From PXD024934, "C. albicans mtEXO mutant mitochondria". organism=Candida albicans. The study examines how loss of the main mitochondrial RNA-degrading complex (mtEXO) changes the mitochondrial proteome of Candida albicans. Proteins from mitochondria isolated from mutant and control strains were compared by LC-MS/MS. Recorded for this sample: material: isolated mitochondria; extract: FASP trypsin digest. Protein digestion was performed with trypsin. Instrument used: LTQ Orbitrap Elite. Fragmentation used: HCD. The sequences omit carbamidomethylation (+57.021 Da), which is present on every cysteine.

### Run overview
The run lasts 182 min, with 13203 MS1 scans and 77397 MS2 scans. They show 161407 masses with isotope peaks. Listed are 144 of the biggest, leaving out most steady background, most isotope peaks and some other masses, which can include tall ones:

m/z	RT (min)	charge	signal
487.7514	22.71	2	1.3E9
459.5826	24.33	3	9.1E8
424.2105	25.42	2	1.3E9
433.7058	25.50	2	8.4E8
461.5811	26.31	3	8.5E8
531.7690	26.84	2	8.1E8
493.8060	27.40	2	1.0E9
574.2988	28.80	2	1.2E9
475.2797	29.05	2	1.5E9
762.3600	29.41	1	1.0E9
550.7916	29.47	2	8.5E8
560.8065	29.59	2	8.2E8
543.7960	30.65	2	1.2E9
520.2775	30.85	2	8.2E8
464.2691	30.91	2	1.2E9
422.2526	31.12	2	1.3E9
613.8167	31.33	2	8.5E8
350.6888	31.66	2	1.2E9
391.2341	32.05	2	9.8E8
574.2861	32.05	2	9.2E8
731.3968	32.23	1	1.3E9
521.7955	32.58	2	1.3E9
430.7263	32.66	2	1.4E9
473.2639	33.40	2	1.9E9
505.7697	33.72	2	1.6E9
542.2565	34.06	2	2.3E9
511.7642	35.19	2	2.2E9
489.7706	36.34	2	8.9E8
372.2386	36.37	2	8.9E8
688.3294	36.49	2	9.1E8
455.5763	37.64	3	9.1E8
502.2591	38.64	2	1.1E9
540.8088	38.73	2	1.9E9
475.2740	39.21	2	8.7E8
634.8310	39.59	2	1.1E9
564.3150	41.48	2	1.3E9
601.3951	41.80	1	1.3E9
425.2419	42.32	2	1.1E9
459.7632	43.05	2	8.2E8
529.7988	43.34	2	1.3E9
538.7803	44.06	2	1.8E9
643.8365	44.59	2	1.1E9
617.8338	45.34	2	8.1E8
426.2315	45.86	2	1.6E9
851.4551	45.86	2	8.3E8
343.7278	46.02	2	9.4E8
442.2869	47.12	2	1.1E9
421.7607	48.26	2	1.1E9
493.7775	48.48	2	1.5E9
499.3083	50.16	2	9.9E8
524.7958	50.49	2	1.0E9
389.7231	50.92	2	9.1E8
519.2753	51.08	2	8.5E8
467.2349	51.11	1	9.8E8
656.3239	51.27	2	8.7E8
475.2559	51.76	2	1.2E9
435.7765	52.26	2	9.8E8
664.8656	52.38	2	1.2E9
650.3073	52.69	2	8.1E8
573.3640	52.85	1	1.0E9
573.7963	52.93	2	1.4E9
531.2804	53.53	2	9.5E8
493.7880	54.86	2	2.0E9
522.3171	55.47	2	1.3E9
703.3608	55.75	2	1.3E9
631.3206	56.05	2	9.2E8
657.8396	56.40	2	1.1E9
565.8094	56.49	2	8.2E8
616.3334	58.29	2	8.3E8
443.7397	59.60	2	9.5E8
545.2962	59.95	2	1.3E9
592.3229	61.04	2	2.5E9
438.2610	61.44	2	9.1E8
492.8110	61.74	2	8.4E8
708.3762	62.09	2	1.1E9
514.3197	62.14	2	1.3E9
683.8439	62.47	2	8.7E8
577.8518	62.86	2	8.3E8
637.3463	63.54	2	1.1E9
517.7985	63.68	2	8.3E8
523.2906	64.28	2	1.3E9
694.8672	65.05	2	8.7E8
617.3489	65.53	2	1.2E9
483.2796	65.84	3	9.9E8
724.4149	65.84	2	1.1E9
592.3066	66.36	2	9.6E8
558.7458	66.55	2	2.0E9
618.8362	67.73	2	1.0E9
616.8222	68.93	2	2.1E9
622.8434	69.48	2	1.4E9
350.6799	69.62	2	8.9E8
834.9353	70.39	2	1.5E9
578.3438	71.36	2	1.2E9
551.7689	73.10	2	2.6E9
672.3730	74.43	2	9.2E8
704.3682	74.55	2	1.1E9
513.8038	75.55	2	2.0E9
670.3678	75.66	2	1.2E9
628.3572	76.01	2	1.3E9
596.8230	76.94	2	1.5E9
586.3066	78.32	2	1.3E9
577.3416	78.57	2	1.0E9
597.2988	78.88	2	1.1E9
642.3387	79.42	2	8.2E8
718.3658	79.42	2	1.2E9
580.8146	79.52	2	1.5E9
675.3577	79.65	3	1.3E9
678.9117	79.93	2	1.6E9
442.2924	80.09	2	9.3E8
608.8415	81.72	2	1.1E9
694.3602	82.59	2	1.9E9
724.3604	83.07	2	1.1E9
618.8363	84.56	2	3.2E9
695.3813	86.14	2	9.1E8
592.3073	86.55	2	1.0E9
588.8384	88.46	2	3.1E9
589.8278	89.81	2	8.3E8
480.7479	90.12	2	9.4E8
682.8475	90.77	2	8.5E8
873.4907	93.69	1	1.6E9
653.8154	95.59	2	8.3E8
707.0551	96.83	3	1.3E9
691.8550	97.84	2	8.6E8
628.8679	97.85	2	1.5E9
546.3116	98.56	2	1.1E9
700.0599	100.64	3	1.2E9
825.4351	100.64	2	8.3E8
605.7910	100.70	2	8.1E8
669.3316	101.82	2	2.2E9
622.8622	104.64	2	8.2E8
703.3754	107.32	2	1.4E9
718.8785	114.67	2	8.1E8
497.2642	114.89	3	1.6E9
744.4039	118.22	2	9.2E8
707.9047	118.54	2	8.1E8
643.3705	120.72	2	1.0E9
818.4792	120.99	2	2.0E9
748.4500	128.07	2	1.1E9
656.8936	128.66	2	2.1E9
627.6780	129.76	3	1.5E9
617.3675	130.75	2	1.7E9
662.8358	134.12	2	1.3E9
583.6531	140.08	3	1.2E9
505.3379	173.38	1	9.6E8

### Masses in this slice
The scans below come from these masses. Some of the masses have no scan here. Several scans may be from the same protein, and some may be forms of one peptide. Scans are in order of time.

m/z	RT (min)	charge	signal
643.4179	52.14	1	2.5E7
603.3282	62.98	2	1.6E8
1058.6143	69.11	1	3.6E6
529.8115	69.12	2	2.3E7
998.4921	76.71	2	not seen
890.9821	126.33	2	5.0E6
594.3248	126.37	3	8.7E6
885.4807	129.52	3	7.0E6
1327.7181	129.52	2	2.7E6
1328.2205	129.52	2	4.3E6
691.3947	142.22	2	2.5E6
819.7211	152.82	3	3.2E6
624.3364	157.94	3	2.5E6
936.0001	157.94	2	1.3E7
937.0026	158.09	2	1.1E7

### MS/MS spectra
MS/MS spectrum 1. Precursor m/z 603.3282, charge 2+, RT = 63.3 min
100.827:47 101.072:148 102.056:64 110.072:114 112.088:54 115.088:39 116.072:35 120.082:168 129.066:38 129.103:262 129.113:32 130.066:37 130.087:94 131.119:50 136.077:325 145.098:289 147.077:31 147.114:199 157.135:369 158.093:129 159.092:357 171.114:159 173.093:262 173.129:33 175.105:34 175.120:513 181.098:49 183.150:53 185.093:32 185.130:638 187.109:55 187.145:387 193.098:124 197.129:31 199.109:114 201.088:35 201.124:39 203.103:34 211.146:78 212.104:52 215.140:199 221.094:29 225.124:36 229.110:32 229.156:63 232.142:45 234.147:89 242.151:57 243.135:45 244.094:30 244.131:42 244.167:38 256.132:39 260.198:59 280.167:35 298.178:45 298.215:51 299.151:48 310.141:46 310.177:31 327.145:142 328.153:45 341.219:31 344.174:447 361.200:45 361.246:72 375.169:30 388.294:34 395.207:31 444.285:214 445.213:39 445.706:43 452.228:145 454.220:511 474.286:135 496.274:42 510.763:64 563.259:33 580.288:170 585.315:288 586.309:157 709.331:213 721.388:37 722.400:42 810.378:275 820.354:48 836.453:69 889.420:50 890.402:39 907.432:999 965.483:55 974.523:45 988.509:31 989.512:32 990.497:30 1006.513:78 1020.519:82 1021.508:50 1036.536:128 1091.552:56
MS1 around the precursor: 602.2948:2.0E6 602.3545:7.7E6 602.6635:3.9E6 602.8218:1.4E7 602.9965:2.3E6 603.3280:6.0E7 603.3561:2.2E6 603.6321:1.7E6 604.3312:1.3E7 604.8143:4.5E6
Labelled peaks: 175.120 -> y(1) | 232.142 -> y(2) | 395.207 -> y(3) | 452.228 -> y(4) | 580.288 -> y(5) | 709.331 -> y(6) | 810.378 -> y(7) | 907.432 -> y(8) | 454.220 -> y(8)^2+ | 1020.519 -> y(9) | 510.763 -> y(9)^2+ | 1091.552 -> y(10) | 185.130 -> b(2) | 298.215 -> b(3) | 158.093 -> y(1)-17 | 563.259 -> y(5)-17 | 889.420 -> y(8)-18 | 890.402 -> y(8)-17 | 445.213 -> y(8)-18^2+ | 445.706 -> y(8)-17^2+ | 157.135 -> a(2) | 171.114 -> internal-PT-28 | 181.098 -> internal-PT-18 | 183.150 -> internal-LP-28 | 193.098 -> internal-GY-28 | 199.109 -> internal-PT | 211.146 -> internal-LP | 221.094 -> internal-GY | 310.141 -> internal-PTE-18 | 328.153 -> internal-PTE | 101.072 -> Q immonium | 102.056 -> E immonium | 112.088 -> R-17 immonium | 129.113 -> R immonium | 136.077 -> Y immonium
Candidates: {"LALPTEQGYGR at M+1": "strong, 90%"}

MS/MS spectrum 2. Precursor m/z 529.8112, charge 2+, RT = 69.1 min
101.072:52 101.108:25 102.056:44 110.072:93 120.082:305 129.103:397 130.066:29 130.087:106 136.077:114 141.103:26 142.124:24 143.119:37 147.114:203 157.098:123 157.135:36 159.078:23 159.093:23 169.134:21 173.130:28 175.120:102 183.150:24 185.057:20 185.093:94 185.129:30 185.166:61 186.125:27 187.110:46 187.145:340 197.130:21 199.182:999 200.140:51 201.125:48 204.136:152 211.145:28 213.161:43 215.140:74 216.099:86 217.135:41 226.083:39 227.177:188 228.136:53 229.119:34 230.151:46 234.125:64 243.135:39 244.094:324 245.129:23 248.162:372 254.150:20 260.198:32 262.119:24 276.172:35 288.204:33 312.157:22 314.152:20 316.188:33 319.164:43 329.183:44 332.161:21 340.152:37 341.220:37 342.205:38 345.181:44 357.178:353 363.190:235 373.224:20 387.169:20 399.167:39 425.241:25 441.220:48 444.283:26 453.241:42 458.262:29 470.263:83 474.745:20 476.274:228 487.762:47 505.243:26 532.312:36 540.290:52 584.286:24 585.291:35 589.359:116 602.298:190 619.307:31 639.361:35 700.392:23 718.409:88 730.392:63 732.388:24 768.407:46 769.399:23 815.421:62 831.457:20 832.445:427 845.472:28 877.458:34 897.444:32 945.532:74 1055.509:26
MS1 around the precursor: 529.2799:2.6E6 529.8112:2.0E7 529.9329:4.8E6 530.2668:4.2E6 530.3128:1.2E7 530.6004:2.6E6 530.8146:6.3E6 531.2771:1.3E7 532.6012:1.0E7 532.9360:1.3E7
Labelled peaks: 147.114 -> y(1) | 248.162 -> y(2) | 363.190 -> y(3) | 476.274 -> y(4) | 589.359 -> y(5) | 718.409 -> y(6) | 832.445 -> y(7) | 945.532 -> y(8) | 227.177 -> b(2) | 341.220 -> b(3) | 470.263 -> b(4) | 129.103 -> y(1)-18 | 130.087 -> y(1)-17 | 230.151 -> y(2)-18 | 345.181 -> y(3)-18 | 458.262 -> y(4)-18 | 700.392 -> y(6)-18 | 815.421 -> y(7)-17 | 453.241 -> b(4)-17 | 199.182 -> a(2) | 200.140 -> internal-IN-28 | 201.125 -> internal-ID-28 | 216.099 -> internal-NE-28 | 226.083 -> internal-NE-18 | 228.136 -> internal-IN | 229.119 -> internal-ID | 243.135 -> internal-EI | 244.094 -> internal-NE | 342.205 -> internal-IID | 357.178 -> internal-INE | 101.108 -> K immonium | 102.056 -> E immonium
Candidates: {"LINEIIDTK": "very strong, 99%"}
Apparently also in the isolation window: TINFGGTEEVVHER (3+, m/z 529.93): 175.120 -> y(1) | 215.140 -> b(2) | 329.183 -> b(3) | 441.220 -> y(3) | 540.290 -> y(4) | 639.361 -> y(5) | 768.407 -> y(6) | 897.444 -> y(7)

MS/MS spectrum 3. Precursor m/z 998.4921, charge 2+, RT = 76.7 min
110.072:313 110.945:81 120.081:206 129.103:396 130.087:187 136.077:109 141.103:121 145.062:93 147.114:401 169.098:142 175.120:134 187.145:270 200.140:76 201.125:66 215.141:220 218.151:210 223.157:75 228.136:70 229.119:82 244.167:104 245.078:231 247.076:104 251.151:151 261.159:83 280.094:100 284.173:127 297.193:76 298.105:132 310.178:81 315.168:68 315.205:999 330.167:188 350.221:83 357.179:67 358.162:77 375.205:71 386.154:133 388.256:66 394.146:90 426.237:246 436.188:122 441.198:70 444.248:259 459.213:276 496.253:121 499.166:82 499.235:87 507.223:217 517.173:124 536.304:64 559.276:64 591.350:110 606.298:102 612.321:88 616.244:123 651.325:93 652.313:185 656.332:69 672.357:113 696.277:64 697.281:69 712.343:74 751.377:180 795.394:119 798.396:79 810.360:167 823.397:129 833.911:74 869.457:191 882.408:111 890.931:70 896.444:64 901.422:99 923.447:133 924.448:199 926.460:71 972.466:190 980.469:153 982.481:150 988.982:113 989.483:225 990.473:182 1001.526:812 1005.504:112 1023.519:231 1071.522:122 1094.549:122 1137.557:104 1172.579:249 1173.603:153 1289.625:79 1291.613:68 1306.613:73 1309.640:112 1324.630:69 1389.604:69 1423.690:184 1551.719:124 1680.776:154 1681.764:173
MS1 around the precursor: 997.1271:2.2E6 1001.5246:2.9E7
Labelled peaks: 147.114 -> y(1) | 218.151 -> y(2) | 315.205 -> y(3) | 444.248 -> y(4) | 559.276 -> y(5) | 672.357 -> y(6) | 901.422 -> y(8) | 972.466 -> y(9) | 1071.522 -> y(10) | 1172.579 -> y(11) | 1309.640 -> y(12) | 1423.690 -> y(13) | 712.343 -> y(13)^2+ | 890.931 -> y(16)^2+ | 215.141 -> b(2) | 330.167 -> b(3) | 459.213 -> b(4) | 823.397 -> b(7) | 924.448 -> b(8) | 1023.519 -> b(9) | 1094.549 -> b(10) | 1551.719 -> b(14) | 1680.776 -> b(15) | 129.103 -> y(1)-18 | 130.087 -> y(1)-17 | 200.140 -> y(2)-18 | 201.125 -> y(2)-17 | 297.193 -> y(3)-18 | 426.237 -> y(4)-18 | 1291.613 -> y(12)-18 | 882.408 -> y(16)-17^2+ | 441.198 -> b(4)-18 | 1005.504 -> b(9)-18 | 1306.613 -> b(12)-17 | 187.145 -> a(2) | 896.444 -> a(8) | 988.982 -> p-18^2+ | 989.483 -> p-17^2+ | 141.103 -> internal-PA-28 | 169.098 -> internal-PA | 228.136 -> internal-IN | 229.119 -> internal-LD | 245.078 -> internal-DE | 357.179 -> internal-EIN | 358.162 -> internal-LDE | 110.072 -> H immonium
Candidates: {"TLDEINHTVANDLDEPAK at M+1": "very strong, 99%"}

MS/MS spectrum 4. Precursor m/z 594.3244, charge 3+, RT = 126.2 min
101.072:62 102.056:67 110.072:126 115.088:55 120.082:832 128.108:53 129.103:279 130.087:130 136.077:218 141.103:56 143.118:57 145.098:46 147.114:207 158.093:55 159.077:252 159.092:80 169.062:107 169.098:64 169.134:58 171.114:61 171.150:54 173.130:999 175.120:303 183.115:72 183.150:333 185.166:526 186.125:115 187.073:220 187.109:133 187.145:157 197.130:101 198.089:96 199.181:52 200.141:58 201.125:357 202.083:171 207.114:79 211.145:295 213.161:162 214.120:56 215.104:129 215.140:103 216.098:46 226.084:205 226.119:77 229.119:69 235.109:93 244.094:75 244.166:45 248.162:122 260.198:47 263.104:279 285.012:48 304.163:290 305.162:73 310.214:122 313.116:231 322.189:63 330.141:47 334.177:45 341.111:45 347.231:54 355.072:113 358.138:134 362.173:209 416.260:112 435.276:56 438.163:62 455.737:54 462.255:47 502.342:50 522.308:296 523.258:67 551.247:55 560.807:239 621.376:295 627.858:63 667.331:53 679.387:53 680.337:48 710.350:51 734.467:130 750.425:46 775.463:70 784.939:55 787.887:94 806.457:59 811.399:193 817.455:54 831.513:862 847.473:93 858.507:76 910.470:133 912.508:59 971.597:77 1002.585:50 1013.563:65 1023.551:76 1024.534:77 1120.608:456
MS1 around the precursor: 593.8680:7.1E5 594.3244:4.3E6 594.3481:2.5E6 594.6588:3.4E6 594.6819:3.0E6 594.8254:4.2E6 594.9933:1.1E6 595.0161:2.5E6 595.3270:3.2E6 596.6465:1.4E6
Labelled peaks: 175.120 -> y(1) | 304.163 -> y(2) | 710.350 -> y(5) | 811.399 -> y(6) | 910.470 -> y(7) | 455.737 -> y(7)^2+ | 1023.551 -> y(8) | 1120.608 -> y(9) | 560.807 -> y(9)^2+ | 847.473 -> y(14)^2+ | 201.125 -> b(2) | 158.093 -> y(1)-17 | 183.115 -> b(2)-18 | 173.130 -> a(2) | 310.214 -> internal-VPL | 362.173 -> internal-FDV | 102.056 -> E immonium | 120.082 -> F immonium | 136.077 -> Y immonium
Candidates: {"SLFDVVPLVTYKDER": "very strong, 99%"}

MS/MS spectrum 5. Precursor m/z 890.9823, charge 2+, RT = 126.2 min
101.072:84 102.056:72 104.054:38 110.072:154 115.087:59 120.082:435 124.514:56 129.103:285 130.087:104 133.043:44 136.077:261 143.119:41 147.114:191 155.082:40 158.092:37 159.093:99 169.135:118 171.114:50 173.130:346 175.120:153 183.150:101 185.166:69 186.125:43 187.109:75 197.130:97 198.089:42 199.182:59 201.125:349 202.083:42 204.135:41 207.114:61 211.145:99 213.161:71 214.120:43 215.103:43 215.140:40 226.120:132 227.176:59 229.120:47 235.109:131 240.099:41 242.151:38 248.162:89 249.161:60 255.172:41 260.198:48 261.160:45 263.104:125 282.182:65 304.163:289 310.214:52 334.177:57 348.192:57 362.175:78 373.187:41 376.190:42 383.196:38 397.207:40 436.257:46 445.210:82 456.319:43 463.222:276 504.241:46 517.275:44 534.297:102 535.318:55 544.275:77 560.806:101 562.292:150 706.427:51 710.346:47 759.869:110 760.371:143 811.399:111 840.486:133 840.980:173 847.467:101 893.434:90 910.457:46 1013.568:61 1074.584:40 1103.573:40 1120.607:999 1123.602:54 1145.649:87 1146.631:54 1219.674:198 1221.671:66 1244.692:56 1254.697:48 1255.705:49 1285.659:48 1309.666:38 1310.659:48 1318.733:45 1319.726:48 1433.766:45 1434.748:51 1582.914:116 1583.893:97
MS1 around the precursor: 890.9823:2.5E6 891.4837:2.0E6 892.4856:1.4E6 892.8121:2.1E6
Same neutral mass as scan 4, in a different charge state and at about the same time. Shared peaks include that scan's b(2), y(1), y(2), y(5), y(6), y(9), y(9)^2+ and y(14)^2+.
Labelled peaks: 175.120 -> y(1) | 304.163 -> y(2) | 710.346 -> y(5) | 811.399 -> y(6) | 1120.607 -> y(9) | 560.806 -> y(9)^2+ | 1219.674 -> y(10) | 1318.733 -> y(11) | 1433.766 -> y(12) | 847.467 -> y(14)^2+ | 201.125 -> b(2) | 348.192 -> b(3) | 463.222 -> b(4) | 562.292 -> b(5) | 158.092 -> y(1)-17 | 893.434 -> y(7)-17 | 1103.573 -> y(9)-17 | 445.210 -> b(4)-18 | 544.275 -> b(5)-18 | 173.130 -> a(2) | 534.297 -> a(5) | 169.135 -> internal-VP-28 | 183.150 -> internal-PL-28 | 185.166 -> internal-LV-28 | 187.109 -> internal-DV-28 | 197.130 -> internal-VP | 211.145 -> internal-PL | 213.161 -> internal-LV | 215.103 -> internal-DV | 235.109 -> internal-FD-28 | 261.160 -> internal-LF | 263.104 -> internal-FD | 310.214 -> internal-VPL | 362.175 -> internal-FDV | 376.190 -> internal-LFD | 102.056 -> E immonium | 120.082 -> F immonium | 136.077 -> Y immonium | 1319.726 -> y(11) M+1
Candidates: {"SLFDVVPLVTYKDER": "very strong, 99%"}

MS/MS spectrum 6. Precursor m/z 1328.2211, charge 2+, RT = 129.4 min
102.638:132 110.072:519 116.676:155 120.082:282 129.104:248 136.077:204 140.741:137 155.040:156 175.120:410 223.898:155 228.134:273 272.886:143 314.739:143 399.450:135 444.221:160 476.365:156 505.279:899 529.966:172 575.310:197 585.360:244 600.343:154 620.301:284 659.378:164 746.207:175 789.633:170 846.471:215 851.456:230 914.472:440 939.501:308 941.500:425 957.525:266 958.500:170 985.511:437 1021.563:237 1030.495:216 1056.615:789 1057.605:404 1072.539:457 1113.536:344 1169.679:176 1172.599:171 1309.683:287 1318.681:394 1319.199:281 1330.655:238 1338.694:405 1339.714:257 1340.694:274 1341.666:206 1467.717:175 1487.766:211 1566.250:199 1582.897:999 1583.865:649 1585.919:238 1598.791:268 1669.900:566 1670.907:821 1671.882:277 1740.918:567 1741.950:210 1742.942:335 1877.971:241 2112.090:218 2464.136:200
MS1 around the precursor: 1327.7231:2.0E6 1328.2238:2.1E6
Labelled peaks: 175.120 -> y(1) | 505.279 -> y(4) | 620.301 -> y(5) | 846.471 -> y(7) | 1056.615 -> y(9) | 1169.679 -> y(10) | 1582.897 -> y(14) | 1669.900 -> y(15) | 1740.918 -> y(16) | 1877.971 -> y(17) | 939.501 -> y(17)^2+ | 2112.090 -> y(19) | 228.134 -> b(3) | 914.472 -> b(9) | 985.511 -> b(10) | 1072.539 -> b(11) | 1598.791 -> b(16) | 1467.717 -> b(15)-18 | 1318.681 -> p-18^2+ | 1319.199 -> p-17^2+ | 110.072 -> H immonium | 120.082 -> F immonium | 1670.907 -> y(15) M+1
Candidates: {"GGIITTSFHASPTNTLPLLIDQTTR at M+1": "very strong, 99%"}

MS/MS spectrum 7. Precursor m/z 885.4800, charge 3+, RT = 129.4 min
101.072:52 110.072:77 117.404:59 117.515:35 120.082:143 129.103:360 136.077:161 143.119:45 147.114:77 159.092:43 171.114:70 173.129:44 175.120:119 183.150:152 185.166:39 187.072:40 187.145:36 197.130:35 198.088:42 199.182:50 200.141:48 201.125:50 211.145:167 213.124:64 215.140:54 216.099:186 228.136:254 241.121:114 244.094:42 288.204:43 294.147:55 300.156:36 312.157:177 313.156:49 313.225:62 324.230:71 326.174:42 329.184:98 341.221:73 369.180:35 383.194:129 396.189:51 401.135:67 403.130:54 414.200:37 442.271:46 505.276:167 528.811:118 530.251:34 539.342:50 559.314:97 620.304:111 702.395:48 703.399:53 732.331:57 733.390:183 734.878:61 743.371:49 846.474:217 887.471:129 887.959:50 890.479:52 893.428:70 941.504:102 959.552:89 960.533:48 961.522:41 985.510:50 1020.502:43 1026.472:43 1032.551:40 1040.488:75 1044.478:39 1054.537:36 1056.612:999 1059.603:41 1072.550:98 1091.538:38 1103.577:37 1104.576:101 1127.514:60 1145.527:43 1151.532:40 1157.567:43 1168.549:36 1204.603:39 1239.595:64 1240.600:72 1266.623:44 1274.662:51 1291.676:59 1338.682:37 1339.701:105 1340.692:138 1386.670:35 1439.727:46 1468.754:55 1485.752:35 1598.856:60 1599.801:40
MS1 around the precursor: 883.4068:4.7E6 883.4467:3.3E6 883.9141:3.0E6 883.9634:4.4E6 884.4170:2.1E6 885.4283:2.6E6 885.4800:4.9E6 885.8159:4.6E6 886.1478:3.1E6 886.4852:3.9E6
Labelled peaks: 175.120 -> y(1) | 505.276 -> y(4) | 620.304 -> y(5) | 733.390 -> y(6) | 846.474 -> y(7) | 959.552 -> y(8) | 1056.612 -> y(9) | 528.811 -> y(9)^2+ | 228.136 -> b(3) | 341.221 -> b(4) | 442.271 -> b(5) | 985.510 -> b(10) | 1072.550 -> b(11) | 1485.752 -> b(15) | 743.371 -> b(15)^2+ | 961.522 -> b(19)^2+ | 1054.537 -> b(11)-18 | 200.141 -> a(3) | 313.225 -> a(4) | 324.230 -> internal-LPL | 329.184 -> internal-NTL | 414.200 -> internal-PTNT | 101.072 -> Q immonium | 110.072 -> H immonium | 120.082 -> F immonium
Candidates: {"GGIITTSFHASPTNTLPLLIDQTTR": "very strong, 99%"}

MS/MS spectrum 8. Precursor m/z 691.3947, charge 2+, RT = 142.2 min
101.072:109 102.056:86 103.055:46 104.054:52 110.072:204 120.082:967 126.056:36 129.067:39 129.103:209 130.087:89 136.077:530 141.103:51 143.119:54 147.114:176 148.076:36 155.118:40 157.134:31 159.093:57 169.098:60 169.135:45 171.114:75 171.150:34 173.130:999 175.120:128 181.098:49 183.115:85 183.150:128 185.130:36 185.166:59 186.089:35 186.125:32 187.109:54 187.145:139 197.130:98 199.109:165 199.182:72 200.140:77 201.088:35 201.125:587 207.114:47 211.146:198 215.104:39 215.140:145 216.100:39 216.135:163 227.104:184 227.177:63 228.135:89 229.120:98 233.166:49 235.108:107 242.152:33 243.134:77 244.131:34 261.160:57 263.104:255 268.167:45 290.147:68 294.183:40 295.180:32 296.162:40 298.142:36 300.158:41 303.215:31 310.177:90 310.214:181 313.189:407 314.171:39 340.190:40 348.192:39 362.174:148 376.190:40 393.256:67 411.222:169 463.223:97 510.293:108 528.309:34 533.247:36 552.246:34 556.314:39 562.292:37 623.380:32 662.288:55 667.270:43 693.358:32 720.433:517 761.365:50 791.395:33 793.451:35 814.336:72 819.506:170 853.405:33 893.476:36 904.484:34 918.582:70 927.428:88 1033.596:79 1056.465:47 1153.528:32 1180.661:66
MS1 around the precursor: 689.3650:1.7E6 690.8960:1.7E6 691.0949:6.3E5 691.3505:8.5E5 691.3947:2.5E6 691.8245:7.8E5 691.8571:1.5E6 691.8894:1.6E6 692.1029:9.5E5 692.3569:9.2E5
Labelled peaks: 147.114 -> y(1) | 310.177 -> y(2) | 411.222 -> y(3) | 510.293 -> y(4) | 623.380 -> y(5) | 720.433 -> y(6) | 819.506 -> y(7) | 918.582 -> y(8) | 1033.596 -> y(9) | 1180.661 -> y(10) | 201.125 -> b(2) | 348.192 -> b(3) | 463.223 -> b(4) | 562.292 -> b(5) | 129.103 -> y(1)-18 | 130.087 -> y(1)-17 | 183.115 -> b(2)-18 | 173.130 -> a(2) | 169.135 -> internal-VP-28 | 183.150 -> internal-PL-28 | 187.109 -> internal-DV-28 | 197.130 -> internal-VP | 211.146 -> internal-PL | 215.104 -> internal-DV | 233.166 -> internal-LF-28 | 235.108 -> internal-FD-28 | 261.160 -> internal-LF | 263.104 -> internal-FD | 310.214 -> internal-VPL | 314.171 -> internal-DVV | 362.174 -> internal-FDV | 376.190 -> internal-LFD | 120.082 -> F immonium | 136.077 -> Y immonium
Candidates: {"SLFDVVPLVTYK at M+1": "very strong, 99%"}

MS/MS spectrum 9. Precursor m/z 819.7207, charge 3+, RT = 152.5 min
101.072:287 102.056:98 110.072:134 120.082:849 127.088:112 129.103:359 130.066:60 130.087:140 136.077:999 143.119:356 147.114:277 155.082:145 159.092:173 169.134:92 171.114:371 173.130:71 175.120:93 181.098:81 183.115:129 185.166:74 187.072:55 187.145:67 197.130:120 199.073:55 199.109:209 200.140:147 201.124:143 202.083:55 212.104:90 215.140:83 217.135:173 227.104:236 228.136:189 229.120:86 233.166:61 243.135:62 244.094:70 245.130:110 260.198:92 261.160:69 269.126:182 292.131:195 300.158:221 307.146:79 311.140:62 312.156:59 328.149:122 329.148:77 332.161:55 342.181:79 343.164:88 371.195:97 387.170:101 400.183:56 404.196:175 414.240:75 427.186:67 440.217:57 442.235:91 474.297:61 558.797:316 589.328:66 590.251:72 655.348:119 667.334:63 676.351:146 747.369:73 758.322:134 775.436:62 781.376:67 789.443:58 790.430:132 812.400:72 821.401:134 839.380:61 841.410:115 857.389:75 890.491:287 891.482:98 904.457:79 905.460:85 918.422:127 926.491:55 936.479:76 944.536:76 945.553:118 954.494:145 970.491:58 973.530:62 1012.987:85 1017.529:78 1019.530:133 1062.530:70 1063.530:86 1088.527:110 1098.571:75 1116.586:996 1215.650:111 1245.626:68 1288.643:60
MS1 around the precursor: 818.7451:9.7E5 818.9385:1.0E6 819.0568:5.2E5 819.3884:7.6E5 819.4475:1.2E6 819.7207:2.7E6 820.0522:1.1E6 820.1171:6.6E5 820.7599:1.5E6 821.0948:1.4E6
Labelled peaks: 147.114 -> y(1) | 307.146 -> y(2) | 667.334 -> y(5) | 781.376 -> y(6) | 918.422 -> y(7) | 1088.527 -> y(9) | 1288.643 -> y(11) | 1012.987 -> y(17)^2+ | 155.082 -> b(2) | 269.126 -> b(3) | 129.103 -> y(1)-18 | 130.087 -> y(1)-17 | 127.088 -> a(2) | 332.161 -> internal-PFS | 590.251 -> internal-PFSEE | 102.056 -> E immonium | 110.072 -> H immonium | 120.082 -> F immonium | 136.077 -> Y immonium
Candidates: {"GPNYPFSEEFTVAVHNVFNCK at M+1": "strong, 95%"}

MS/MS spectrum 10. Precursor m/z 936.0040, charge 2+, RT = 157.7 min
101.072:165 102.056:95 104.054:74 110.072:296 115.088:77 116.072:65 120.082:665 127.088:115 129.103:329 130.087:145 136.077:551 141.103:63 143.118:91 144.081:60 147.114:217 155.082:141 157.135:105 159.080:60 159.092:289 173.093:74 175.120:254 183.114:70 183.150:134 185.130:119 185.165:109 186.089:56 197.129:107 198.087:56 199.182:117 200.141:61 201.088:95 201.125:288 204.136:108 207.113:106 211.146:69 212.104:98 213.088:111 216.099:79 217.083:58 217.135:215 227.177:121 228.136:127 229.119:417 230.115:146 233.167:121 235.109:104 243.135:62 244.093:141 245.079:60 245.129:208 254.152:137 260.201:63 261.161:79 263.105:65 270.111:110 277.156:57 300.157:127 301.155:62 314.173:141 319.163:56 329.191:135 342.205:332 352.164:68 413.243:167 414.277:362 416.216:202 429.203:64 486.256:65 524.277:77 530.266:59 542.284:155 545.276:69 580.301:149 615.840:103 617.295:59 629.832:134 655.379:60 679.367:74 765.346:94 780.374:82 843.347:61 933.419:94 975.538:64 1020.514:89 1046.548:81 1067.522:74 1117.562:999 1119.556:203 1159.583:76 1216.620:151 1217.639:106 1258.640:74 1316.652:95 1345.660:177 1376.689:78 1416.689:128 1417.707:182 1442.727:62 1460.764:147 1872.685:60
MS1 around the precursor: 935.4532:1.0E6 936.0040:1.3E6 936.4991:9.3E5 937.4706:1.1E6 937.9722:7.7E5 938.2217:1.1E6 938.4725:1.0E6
Labelled peaks: 175.120 -> y(1) | 1020.514 -> y(8) | 1117.562 -> y(9) | 1216.620 -> y(10) | 1345.660 -> y(11) | 1416.689 -> y(12) | 229.119 -> b(2) | 342.205 -> b(3) | 201.125 -> a(2) | 300.157 -> internal-AEV | 314.173 -> internal-LAE | 413.243 -> internal-DLLA | 102.056 -> E immonium | 120.082 -> F immonium | 159.092 -> W immonium
Candidates: {"LDLLAEVPNWNNFAVR": "strong, 90%"}

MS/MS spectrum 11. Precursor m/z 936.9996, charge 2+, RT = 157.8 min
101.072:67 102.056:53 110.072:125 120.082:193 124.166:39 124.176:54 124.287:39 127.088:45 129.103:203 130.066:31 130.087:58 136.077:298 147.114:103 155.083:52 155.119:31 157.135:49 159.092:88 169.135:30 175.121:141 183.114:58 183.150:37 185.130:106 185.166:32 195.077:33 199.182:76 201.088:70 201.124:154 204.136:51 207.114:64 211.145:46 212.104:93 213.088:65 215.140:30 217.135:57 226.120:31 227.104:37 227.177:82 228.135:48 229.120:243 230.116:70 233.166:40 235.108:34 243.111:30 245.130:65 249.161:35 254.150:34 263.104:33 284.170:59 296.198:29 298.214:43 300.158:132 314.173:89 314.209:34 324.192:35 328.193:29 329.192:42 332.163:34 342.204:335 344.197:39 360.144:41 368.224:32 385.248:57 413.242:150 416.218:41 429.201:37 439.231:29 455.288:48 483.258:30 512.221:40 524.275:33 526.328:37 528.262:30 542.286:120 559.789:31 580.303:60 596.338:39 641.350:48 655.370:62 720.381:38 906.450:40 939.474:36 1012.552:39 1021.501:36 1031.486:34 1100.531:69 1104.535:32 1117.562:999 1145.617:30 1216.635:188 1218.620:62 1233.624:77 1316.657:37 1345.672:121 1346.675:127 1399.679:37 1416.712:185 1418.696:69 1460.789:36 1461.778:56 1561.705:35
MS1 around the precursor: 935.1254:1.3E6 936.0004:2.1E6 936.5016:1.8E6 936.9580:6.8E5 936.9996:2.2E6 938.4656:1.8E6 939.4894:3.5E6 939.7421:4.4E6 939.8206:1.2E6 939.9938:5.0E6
Labelled peaks: 175.121 -> y(1) | 720.381 -> y(6) | 1117.562 -> y(9) | 1216.635 -> y(10) | 1345.672 -> y(11) | 1416.712 -> y(12) | 229.120 -> b(2) | 342.204 -> b(3) | 455.288 -> b(4) | 526.328 -> b(5) | 655.370 -> b(6) | 1100.531 -> y(9)-17 | 1399.679 -> y(12)-17 | 324.192 -> b(3)-18 | 201.124 -> a(2) | 314.209 -> a(3) | 298.214 -> internal-LLA | 300.158 -> internal-AEV | 314.173 -> internal-LAE | 413.242 -> internal-DLLA | 102.056 -> E immonium | 120.082 -> F immonium | 159.092 -> W immonium | 1346.675 -> y(11) M+1
Candidates: {"LDLLAEVPNWNNFAVR at M+2": "very strong, 99%"}

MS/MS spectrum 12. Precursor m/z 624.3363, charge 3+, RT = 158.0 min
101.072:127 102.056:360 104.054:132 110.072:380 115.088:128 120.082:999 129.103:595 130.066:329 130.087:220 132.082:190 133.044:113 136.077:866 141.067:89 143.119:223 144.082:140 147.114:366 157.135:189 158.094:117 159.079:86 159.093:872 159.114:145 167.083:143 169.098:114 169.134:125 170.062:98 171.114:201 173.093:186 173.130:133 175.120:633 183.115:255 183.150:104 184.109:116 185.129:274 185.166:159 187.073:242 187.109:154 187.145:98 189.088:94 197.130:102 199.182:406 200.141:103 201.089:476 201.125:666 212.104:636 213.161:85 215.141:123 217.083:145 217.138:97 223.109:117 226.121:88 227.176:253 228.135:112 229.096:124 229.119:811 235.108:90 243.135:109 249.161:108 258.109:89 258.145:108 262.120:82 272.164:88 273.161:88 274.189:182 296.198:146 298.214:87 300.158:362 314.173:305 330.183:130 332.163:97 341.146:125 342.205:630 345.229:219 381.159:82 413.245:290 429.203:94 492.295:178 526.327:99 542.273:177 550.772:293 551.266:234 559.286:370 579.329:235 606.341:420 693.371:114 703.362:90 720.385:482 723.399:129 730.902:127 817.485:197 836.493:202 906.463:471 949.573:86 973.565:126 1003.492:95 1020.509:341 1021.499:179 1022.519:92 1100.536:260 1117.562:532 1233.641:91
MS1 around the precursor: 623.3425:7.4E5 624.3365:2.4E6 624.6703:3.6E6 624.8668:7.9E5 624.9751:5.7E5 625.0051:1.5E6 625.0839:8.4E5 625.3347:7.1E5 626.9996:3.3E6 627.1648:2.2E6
Same neutral mass as scan 10, in a different charge state and at about the same time. The peaks in common include that scan's b(2), b(3), y(1), y(8) and y(9).
Labelled peaks: 175.120 -> y(1) | 274.189 -> y(2) | 345.229 -> y(3) | 492.295 -> y(4) | 606.341 -> y(5) | 720.385 -> y(6) | 906.463 -> y(7) | 1020.509 -> y(8) | 1117.562 -> y(9) | 559.286 -> y(9)^2+ | 229.119 -> b(2) | 342.205 -> b(3) | 526.327 -> b(5) | 158.094 -> y(1)-17 | 703.362 -> y(6)-17 | 1100.536 -> y(9)-17 | 550.772 -> y(9)-17^2+ | 201.125 -> a(2) | 298.214 -> internal-LLA | 300.158 -> internal-AEV | 314.173 -> internal-LAE | 413.245 -> internal-DLLA | 102.056 -> E immonium | 120.082 -> F immonium | 159.093 -> W immonium
Candidates: {"LDLLAEVPNWNNFAVR": "very strong, 99%"}

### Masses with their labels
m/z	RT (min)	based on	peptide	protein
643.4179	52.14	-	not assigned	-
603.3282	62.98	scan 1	LALPTEQGYGR at M+1	SAM35
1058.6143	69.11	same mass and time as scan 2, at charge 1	LINEIIDTK	SAM35
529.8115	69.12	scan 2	LINEIIDTK	SAM35
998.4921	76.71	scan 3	TLDEINHTVANDLDEPAK at M+1	SAM35
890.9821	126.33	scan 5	SLFDVVPLVTYKDER	SAM35
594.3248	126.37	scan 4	SLFDVVPLVTYKDER	SAM35
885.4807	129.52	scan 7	GGIITTSFHASPTNTLPLLIDQTTR	SAM35
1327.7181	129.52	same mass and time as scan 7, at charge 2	GGIITTSFHASPTNTLPLLIDQTTR	SAM35
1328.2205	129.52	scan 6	GGIITTSFHASPTNTLPLLIDQTTR at M+1	SAM35
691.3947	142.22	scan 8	SLFDVVPLVTYK at M+1	SAM35
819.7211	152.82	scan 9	GPNYPFSEEFTVAVHNVFNCK at M+1	SAM35
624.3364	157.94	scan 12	LDLLAEVPNWNNFAVR	SAM35
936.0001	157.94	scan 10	LDLLAEVPNWNNFAVR	SAM35
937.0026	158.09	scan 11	LDLLAEVPNWNNFAVR at M+2	SAM35

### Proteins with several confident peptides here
- Scans 1, 2, 3, 4, 5, 6, 7, 8, 9, 10, 11 and 12: 8 peptides of SAM complex subunit (SAM35, A0A1D8PFY3). These scans cover residues 9-23, 28-48, 71-133 and 160-175 of its 251 residues.